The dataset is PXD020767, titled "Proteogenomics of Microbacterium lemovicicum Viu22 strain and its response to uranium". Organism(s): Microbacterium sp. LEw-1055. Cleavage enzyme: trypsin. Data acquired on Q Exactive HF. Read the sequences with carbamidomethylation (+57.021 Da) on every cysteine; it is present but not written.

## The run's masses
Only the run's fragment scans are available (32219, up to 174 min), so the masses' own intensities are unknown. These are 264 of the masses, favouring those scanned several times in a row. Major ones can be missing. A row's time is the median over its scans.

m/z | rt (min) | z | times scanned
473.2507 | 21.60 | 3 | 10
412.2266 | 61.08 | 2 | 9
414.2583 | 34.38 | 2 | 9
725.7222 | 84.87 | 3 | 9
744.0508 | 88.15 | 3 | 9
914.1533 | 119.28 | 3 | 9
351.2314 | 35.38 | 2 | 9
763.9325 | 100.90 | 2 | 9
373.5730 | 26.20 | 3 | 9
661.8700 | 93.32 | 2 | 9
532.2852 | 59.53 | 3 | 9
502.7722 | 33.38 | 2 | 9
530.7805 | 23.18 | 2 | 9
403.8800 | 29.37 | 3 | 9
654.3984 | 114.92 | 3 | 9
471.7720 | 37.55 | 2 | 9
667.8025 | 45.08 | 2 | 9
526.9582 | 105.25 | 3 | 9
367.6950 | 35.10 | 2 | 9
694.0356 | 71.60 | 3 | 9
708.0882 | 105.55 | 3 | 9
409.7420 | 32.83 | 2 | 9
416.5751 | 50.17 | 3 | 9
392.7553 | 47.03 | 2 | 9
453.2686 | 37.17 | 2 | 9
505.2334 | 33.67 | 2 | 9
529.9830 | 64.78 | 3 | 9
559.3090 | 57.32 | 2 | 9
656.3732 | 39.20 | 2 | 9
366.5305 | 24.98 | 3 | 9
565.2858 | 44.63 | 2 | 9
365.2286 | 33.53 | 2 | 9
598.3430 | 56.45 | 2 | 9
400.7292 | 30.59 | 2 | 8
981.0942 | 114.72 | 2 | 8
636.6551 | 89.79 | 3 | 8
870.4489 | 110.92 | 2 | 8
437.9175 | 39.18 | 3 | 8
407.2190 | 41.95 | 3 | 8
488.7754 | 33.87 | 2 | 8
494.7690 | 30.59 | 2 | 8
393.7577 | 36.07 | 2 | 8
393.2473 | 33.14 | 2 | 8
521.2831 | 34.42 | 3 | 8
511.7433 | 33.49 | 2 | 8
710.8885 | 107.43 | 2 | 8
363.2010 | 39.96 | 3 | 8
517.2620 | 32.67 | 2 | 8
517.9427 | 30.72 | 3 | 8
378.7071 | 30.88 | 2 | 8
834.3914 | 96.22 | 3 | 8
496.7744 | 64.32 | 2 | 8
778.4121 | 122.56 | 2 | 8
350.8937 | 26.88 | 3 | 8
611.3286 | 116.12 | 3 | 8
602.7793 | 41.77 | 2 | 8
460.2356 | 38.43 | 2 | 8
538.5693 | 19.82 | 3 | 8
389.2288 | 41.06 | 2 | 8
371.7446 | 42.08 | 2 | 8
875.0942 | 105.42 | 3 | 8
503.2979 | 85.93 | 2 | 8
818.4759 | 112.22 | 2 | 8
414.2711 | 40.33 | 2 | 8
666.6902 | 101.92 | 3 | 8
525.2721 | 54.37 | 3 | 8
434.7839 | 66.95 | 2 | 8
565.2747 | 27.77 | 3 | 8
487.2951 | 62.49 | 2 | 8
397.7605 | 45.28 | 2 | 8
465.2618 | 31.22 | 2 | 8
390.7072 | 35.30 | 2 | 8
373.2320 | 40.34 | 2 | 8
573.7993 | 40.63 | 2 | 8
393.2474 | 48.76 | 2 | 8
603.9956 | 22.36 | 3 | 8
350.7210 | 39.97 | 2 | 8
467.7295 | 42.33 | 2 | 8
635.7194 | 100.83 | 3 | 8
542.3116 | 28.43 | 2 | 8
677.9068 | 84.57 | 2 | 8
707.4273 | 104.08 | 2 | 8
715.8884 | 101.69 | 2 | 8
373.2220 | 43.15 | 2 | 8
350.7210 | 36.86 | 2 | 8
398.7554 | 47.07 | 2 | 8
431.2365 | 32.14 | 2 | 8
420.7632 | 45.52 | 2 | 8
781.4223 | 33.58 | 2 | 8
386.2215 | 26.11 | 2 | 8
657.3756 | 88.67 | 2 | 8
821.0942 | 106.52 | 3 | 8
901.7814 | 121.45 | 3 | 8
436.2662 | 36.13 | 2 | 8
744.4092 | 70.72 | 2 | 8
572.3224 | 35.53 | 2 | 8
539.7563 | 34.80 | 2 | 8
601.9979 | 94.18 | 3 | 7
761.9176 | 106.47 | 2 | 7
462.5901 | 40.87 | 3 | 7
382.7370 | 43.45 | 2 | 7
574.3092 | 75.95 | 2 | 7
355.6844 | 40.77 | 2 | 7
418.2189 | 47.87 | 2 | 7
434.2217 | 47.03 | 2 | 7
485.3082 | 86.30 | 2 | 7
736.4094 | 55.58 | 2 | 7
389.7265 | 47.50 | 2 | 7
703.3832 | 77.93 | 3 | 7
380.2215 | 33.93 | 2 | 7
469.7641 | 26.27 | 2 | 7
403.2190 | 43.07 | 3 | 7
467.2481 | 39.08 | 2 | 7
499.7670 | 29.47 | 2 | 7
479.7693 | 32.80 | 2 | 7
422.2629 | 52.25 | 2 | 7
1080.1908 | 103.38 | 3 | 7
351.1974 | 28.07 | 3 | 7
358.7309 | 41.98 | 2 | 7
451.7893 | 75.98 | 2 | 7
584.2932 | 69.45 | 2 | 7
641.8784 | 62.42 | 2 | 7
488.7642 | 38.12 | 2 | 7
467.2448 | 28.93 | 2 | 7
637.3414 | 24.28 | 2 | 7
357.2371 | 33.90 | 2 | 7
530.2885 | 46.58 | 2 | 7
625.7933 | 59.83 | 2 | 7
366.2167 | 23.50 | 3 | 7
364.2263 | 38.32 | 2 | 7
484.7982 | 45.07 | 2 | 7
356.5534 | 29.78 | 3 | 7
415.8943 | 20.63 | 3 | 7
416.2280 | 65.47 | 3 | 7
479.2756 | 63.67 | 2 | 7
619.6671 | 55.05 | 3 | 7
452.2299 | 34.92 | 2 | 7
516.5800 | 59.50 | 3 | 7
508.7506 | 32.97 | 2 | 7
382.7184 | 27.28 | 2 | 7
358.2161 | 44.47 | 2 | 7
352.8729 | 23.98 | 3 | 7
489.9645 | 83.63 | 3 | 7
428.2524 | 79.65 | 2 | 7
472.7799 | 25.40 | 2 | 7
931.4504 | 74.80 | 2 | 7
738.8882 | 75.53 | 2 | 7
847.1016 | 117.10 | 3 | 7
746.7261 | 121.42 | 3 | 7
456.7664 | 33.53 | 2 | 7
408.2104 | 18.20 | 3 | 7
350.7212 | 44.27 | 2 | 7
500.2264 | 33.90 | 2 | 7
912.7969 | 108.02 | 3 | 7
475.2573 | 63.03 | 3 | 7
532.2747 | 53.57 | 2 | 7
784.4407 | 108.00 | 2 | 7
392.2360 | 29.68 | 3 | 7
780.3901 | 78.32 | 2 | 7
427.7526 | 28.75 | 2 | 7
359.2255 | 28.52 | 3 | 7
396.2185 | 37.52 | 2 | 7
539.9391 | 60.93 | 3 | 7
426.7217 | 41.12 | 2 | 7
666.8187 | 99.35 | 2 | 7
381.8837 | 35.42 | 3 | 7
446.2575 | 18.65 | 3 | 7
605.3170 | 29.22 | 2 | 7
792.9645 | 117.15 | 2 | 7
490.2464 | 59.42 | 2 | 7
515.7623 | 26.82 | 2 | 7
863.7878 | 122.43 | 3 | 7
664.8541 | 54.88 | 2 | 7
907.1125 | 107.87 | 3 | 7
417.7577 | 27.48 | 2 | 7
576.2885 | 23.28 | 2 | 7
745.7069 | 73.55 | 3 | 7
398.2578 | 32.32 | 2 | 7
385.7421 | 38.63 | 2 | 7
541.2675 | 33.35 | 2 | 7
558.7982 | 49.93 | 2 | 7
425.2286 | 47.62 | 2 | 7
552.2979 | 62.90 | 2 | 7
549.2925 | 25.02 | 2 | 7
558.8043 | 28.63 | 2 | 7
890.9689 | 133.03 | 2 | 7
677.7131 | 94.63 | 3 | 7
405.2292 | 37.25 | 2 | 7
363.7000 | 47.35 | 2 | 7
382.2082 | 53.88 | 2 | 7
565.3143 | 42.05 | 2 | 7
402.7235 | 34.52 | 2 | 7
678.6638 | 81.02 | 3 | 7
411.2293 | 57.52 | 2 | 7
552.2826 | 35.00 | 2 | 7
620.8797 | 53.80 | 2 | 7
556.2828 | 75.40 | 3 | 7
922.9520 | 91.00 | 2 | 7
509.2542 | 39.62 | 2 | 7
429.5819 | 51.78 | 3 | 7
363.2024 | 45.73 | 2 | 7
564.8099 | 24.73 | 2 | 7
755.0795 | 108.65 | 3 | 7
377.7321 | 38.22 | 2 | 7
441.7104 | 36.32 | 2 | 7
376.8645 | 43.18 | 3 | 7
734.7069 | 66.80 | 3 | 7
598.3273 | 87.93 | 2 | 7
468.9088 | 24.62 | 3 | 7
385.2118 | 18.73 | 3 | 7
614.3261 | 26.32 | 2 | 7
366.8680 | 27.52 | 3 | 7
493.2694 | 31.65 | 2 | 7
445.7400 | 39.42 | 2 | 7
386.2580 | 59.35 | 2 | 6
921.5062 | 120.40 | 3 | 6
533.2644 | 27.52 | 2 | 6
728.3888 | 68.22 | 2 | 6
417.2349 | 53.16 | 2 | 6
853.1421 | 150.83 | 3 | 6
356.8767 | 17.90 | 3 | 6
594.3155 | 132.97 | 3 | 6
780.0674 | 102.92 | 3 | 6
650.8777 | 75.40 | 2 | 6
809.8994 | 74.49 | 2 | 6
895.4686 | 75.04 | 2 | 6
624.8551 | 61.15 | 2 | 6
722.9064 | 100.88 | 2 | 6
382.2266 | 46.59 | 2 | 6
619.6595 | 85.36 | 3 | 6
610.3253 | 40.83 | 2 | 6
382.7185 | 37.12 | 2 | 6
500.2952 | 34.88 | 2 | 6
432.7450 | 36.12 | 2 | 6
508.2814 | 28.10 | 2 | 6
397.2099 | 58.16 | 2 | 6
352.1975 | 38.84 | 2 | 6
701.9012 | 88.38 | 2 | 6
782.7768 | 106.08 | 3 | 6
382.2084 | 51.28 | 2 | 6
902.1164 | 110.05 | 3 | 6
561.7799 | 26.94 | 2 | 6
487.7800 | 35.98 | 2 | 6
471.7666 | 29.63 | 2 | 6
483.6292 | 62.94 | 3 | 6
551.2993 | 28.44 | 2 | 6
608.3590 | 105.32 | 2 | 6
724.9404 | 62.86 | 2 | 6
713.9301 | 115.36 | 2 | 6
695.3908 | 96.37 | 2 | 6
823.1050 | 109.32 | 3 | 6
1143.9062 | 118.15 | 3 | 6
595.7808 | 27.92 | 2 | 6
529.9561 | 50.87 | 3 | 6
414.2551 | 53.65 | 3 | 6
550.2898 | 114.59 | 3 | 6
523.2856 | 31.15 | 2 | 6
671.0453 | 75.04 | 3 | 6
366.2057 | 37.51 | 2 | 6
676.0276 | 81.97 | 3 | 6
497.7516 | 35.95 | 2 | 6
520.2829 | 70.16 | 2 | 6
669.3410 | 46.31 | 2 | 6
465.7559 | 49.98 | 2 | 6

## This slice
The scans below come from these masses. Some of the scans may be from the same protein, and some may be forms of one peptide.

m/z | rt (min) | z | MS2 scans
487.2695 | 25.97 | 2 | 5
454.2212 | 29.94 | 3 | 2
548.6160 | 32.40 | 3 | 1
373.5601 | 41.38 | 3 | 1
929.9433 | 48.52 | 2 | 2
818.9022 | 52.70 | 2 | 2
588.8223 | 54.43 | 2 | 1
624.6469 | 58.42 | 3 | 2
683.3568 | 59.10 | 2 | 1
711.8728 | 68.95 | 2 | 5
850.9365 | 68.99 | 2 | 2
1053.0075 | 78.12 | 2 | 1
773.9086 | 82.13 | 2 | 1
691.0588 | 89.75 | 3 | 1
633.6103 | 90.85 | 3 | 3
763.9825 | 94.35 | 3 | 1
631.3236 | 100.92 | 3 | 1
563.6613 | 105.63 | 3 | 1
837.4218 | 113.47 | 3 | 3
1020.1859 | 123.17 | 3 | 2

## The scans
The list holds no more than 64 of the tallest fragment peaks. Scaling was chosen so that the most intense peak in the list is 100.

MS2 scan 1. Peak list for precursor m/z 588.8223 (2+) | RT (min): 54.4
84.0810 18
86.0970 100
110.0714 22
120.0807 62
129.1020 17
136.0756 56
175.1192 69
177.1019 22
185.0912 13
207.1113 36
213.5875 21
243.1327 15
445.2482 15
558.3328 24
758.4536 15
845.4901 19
ID: YAPSSIIAGAAR, 90%
Assignments:
175.1192 → y1
445.2482 → y5
558.3328 → y6
758.4536 → y8
845.4901 → y9
207.1113 → a2
185.0912 → int PS
86.0970 → L/I immonium
136.0756 → Y immonium

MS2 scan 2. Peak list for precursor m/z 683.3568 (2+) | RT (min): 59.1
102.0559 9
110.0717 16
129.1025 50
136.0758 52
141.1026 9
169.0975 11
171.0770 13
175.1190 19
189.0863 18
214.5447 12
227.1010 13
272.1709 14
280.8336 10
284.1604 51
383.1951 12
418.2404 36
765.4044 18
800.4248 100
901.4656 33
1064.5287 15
ID: STLYTPAVDVSGR, 99%
Assignments:
175.1190 → y1
418.2404 → y4
800.4248 → y8
901.4656 → y9
1064.5287 → y10
189.0863 → b2
171.0770 → b2-H2O
284.1604 → b3-H2O
141.1026 → int PA-CO
169.0975 → int PA
136.0758 → Y immonium

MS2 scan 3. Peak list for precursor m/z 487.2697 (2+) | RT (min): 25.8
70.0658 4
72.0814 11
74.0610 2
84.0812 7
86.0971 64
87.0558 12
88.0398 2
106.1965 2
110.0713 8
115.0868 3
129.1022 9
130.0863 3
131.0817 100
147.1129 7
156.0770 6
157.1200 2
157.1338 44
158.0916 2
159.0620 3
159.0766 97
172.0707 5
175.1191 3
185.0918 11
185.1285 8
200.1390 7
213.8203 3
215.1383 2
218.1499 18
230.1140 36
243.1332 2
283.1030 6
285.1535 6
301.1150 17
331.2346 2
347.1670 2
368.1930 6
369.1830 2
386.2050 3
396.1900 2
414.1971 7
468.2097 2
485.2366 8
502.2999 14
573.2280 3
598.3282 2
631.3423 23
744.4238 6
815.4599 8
ID: SAAIEGNIAK, 99%
From: F0F1 ATP synthase subunit B (NMQ05_10740, A0ACD4B1V9, Microbacterium maritypicum)
Assignments:
147.1129 → y1
218.1499 → y2
331.2346 → y3
502.2999 → y5
631.3423 → y6
744.4238 → y7
815.4599 → y8
159.0766 → b2
230.1140 → b3
129.1022 → y1-H2O
130.0863 → y1-NH3
200.1390 → y2-H2O
131.0817 → a2
157.1338 → int AI-CO
172.0707 → int GN
185.1285 → int AI
215.1383 → int IE-CO
243.1332 → int IE
283.1030 → int EGN-H2O
285.1535 → int GNI
301.1150 → int EGN
414.1971 → int IEGN
84.0812 → K-NH3 immonium
86.0971 → L/I immonium
87.0558 → N immonium

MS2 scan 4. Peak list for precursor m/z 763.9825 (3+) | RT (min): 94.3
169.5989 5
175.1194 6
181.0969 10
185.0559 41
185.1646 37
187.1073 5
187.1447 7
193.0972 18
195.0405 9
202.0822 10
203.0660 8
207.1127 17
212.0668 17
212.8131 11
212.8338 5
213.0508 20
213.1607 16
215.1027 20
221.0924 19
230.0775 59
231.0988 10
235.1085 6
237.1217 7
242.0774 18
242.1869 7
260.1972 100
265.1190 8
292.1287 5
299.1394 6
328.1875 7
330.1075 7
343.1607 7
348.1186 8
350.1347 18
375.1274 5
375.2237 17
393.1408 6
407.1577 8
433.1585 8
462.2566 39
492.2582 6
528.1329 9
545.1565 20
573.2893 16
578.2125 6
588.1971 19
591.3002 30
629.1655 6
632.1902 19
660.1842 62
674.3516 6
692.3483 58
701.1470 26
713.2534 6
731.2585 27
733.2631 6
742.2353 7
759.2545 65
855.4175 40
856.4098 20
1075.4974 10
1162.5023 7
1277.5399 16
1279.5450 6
ID: unknown

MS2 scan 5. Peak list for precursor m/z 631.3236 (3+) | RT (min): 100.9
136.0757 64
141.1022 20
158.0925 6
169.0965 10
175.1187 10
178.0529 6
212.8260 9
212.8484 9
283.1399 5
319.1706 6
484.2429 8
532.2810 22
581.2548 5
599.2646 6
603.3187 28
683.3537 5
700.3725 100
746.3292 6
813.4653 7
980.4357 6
ID: SRASATTTTDTVPALPM(ox)R, 90%
From: Uncharacterized protein (MLI01_07570, A0A4Y4B599, Microbacterium maritypicum)
Assignments:
175.1187 → y1
532.2810 → y4
603.3187 → y5
700.3725 → y6
158.0925 → b3++
683.3537 → y6-NH3
141.1022 → int PA-CO
169.0965 → int PA

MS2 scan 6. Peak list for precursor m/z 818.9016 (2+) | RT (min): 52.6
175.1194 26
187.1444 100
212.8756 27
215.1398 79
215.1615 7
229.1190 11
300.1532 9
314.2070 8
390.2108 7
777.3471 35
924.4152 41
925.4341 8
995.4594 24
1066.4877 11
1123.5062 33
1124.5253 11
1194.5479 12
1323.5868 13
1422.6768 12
ID: TIVEAGAAFGSNESQR, 99%
Assignments:
175.1194 → y1
390.2108 → y3
777.3471 → y7
924.4152 → y8
995.4594 → y9
1066.4877 → y10
1123.5062 → y11
1194.5479 → y12
1323.5868 → y13
1422.6768 → y14
215.1398 → b2
314.2070 → b3
187.1444 → a2
229.1190 → int VE
300.1532 → int VEA

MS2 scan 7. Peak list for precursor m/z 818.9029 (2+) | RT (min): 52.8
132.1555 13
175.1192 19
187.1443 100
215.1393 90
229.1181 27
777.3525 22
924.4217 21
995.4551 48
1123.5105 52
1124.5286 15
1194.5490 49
Same precursor as scan 6 and at about the same time. The peaks in common include scan 6's b2, y1, y7, y8, y9, y11 and y12.
ID: TIVEAGAAFGSNESQR, 90%
Assignments:
175.1192 → y1
777.3525 → y7
924.4217 → y8
995.4551 → y9
1123.5105 → y11
1194.5490 → y12
215.1393 → b2
187.1443 → a2
229.1181 → int VE

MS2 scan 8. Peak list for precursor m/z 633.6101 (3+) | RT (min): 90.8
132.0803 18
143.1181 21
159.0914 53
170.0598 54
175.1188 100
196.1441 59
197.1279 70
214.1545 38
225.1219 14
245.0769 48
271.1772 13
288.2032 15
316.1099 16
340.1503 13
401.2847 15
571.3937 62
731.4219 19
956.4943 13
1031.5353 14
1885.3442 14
ID: not identified

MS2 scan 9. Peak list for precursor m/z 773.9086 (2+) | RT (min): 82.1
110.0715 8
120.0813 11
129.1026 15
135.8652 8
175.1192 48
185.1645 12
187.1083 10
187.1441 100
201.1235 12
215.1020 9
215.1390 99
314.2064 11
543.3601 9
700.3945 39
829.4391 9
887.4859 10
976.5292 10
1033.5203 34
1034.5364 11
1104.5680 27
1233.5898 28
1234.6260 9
ID: TLVEAGFEPTLVRD, 99%
Assignments:
700.3945 → y6
829.4391 → y7
1033.5203 → y9
1104.5680 → y10
1233.5898 → y11
215.1390 → b2
314.2064 → b3
187.1441 → a2
120.0813 → F immonium

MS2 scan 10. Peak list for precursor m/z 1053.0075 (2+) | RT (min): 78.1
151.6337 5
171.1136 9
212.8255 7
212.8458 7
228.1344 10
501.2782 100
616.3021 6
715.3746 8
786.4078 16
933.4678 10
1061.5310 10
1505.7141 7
ID: AVGVDTGGCNIQFAVDPATGR, 90%
Assignments:
501.2782 → y5
616.3021 → y6
715.3746 → y7
786.4078 → y8
933.4678 → y9
1061.5310 → y10
1505.7141 → y14
171.1136 → b2
228.1344 → b3

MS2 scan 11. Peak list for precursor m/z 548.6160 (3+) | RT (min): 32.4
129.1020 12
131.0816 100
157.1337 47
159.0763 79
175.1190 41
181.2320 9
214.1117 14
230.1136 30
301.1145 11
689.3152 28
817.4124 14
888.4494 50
Relative to scan 3, this peptide measures about 670.30 Da heavier. The peaks in common include that scan's b2 and b3. Shifted by that mass: scan 3's y1 to 817.4124 (y7 here), y2 to 888.4494 (y8 here).
ID: SAAIEGNIAKADEAQR, 90%
From: a variant or close relative of F0F1 ATP synthase subunit B (NMQ05_10740, A0ACD4B1V9, Microbacterium maritypicum)
Assignments:
175.1190 → y1
689.3152 → y6
817.4124 → y7
888.4494 → y8
159.0763 → b2
230.1136 → b3
131.0816 → a2
301.1145 → int EGN

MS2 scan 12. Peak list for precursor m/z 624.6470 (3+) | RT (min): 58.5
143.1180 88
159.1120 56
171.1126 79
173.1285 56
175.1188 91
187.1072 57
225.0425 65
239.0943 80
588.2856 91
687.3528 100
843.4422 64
ID: LGAQSLQSEDGVVFHER, 90%
Assignments:
175.1188 → y1
588.2856 → y4
687.3528 → y5
843.4422 → y7
171.1126 → b2
143.1180 → a2

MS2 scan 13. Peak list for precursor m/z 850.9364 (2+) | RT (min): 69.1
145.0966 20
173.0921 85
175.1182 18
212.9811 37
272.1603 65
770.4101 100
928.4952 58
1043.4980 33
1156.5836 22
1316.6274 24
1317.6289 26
ID: TAVICLDSAPGAEVAAR, 99%
Assignments:
175.1182 → y1
770.4101 → y8
928.4952 → y10
1043.4980 → y11
1316.6274 → y13
173.0921 → b2
272.1603 → b3
1156.5836 → b12
145.0966 → a2
1317.6289 → y13 iso1

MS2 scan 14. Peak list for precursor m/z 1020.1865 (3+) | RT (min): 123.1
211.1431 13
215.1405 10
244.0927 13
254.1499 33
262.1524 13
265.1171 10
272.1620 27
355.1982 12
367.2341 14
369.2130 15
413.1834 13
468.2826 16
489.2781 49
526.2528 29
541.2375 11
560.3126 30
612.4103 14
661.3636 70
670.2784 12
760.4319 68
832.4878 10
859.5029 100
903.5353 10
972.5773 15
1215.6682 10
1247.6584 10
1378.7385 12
ID: VATITPIEGEPWEQEYDQIVVTAGAVSR, 90%
Assignments:
262.1524 → y2
489.2781 → y5
560.3126 → y6
661.3636 → y7
760.4319 → y8
859.5029 → y9
972.5773 → y10
1215.6682 → y12
1378.7385 → y13
272.1620 → b3
254.1499 → b3-H2O
367.2341 → b4-H2O
468.2826 → b5-H2O
211.1431 → int PI
215.1405 → int TI
244.0927 → int DQ
413.1834 → int EPW
526.2528 → int PIEGE
541.2375 → int PWEQ

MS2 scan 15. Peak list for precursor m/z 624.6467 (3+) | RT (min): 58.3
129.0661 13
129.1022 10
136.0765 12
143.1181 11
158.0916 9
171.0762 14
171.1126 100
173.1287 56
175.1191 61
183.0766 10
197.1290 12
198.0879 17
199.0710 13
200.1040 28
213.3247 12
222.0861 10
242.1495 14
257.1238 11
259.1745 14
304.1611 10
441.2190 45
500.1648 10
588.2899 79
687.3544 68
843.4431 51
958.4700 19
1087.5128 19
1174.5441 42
Same precursor as scan 12 and at about the same time. The peaks in common include scan 12's b2, y1, y4, y5 and y7.
ID: LGAQSLQSEDGVVFHER, 99%
Assignments:
175.1191 → y1
304.1611 → y2
441.2190 → y3
588.2899 → y4
687.3544 → y5
843.4431 → y7
958.4700 → y8
1087.5128 → y9
1174.5441 → y10
171.1126 → b2
242.1495 → b3
158.0916 → y1-NH3
143.1181 → a2
129.0661 → int GA
200.1040 → int AQ
257.1238 → int GAQ

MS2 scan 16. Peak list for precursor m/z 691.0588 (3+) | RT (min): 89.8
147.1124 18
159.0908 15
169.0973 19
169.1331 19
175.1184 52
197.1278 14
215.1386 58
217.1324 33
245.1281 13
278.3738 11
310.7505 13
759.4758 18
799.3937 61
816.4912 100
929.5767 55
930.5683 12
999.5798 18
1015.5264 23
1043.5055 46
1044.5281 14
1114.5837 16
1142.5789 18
ID: VRVEEGEPFVIGGTTLVLR, 90%
Assignments:
175.1184 → y1
759.4758 → y7
816.4912 → y8
929.5767 → y9
799.3937 → b7
1043.5055 → b9
1142.5789 → b10
1114.5837 → a10
197.1278 → int TL-H2O
215.1386 → int TL
217.1324 → int PF-CO
245.1281 → int PF

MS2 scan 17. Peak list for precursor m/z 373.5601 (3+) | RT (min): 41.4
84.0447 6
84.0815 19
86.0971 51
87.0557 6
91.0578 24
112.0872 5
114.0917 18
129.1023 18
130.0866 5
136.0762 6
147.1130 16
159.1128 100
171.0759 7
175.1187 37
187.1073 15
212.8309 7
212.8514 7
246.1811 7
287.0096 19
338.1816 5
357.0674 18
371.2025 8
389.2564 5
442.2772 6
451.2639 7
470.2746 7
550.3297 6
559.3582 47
ID: VRDVVVIYR, 99%
From: Magnesium transporter (MTE01_20810, A0A4Y3QL46, Microbacterium testaceum)
Assignments:
175.1187 → y1
338.1816 → y2
451.2639 → y3
550.3297 → y4
371.2025 → b3
470.2746 → b4
442.2772 → a4
86.0971 → L/I immonium
112.0872 → R-NH3 immonium
136.0762 → Y immonium

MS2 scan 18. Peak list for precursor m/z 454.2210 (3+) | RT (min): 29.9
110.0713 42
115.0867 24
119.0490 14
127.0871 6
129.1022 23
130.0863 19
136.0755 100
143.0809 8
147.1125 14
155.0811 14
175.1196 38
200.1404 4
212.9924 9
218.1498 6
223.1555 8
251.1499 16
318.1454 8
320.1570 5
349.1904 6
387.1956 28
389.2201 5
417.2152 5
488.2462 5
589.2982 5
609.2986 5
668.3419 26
ID: HLVDSGYTTPDR, 99%
Assignments:
175.1196 → y1
387.1956 → y3
488.2462 → y4
589.2982 → y5
251.1499 → b2
609.2986 → b6
223.1555 → a2
110.0713 → H immonium
136.0755 → Y immonium

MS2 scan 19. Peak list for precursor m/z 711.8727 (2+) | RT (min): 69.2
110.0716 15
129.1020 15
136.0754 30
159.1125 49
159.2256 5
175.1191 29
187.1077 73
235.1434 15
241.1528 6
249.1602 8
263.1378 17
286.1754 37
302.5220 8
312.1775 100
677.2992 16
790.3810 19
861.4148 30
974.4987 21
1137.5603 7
ID: SVVYLALSYDHR, 99%
Assignments:
175.1191 → y1
312.1775 → y2
677.2992 → y5
790.3810 → y6
861.4148 → y7
974.4987 → y8
1137.5603 → y9
187.1077 → b2
286.1754 → b3
159.1125 → a2
235.1434 → int VY-CO
263.1378 → int VY
110.0716 → H immonium
136.0754 → Y immonium

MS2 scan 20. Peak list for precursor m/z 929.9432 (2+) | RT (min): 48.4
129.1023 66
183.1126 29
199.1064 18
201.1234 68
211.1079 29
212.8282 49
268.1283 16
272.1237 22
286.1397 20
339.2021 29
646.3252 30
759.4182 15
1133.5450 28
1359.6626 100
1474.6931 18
ID: EVGVDPESGETITAQNGR, 90%
Assignments:
646.3252 → y6
759.4182 → y7
1133.5450 → y11
1359.6626 → y13
1474.6931 → y14
286.1397 → b3
211.1079 → b2-H2O
268.1283 → b3-H2O
201.1234 → a2
272.1237 → int GVD

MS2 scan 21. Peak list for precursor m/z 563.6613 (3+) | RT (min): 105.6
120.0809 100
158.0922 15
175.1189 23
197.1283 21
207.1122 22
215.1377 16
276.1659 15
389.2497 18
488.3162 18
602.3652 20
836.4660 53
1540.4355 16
ID: LTALQGGLVSFNVLTR, 90%
Assignments:
175.1189 → y1
276.1659 → y2
389.2497 → y3
488.3162 → y4
602.3652 → y5
836.4660 → y7
215.1377 → b2
158.0922 → y1-NH3
197.1283 → b2-H2O
120.0809 → F immonium

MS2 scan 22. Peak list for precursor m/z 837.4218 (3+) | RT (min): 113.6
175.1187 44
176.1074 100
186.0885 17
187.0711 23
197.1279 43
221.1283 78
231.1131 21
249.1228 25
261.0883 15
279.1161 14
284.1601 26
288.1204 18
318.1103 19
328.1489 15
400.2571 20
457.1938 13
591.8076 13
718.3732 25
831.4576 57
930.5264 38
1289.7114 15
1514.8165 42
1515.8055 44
ID: FTGEMFPVSPETEKVIAEITER, 90%
Assignments:
175.1187 → y1
718.3732 → y6
831.4576 → y7
930.5264 → y8
1514.8165 → y13
249.1228 → b2
231.1131 → b2-H2O
221.1283 → a2
187.0711 → int GE
197.1279 → int PV
261.0883 → int EM
279.1161 → int MF
284.1601 → int PVS
288.1204 → int TGE
318.1103 → int GEM
328.1489 → int PET
457.1938 → int PETE

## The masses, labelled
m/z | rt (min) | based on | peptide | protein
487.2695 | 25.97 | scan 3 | SAAIEGNIAK | F0F1 ATP synthase subunit B (A0ACD4B1V9)
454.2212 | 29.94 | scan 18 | HLVDSGYTTPDR | -
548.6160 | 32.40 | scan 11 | SAAIEGNIAKADEAQR | a variant or close relative of F0F1 ATP synthase subunit B (A0ACD4B1V9)
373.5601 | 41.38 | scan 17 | VRDVVVIYR | Magnesium transporter (A0A4Y3QL46)
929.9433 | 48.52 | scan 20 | EVGVDPESGETITAQNGR | -
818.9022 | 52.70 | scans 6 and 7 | TIVEAGAAFGSNESQR | -
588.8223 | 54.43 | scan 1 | YAPSSIIAGAAR | -
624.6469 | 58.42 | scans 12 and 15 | LGAQSLQSEDGVVFHER | -
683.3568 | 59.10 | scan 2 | STLYTPAVDVSGR | -
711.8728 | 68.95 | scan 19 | SVVYLALSYDHR | -
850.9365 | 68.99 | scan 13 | TAVICLDSAPGAEVAAR | -
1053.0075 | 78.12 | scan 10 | AVGVDTGGCNIQFAVDPATGR | -
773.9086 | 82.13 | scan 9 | TLVEAGFEPTLVRD | -
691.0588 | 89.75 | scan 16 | VRVEEGEPFVIGGTTLVLR | -
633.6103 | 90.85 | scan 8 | unknown | -
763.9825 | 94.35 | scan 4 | unknown | -
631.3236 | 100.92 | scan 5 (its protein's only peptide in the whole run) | SRASATTTTDTVPALPM(ox)R | Uncharacterized protein (A0A4Y4B599) (rests on one peptide)
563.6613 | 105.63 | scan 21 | LTALQGGLVSFNVLTR | -
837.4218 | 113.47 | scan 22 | FTGEMFPVSPETEKVIAEITER | -
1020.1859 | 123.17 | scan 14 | VATITPIEGEPWEQEYDQIVVTAGAVSR | -

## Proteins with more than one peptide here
- Scans 3 and 11: 2 peptides of F0F1 ATP synthase subunit B (NMQ05_10740, A0ACD4B1V9, Microbacterium maritypicum) or of its close relatives.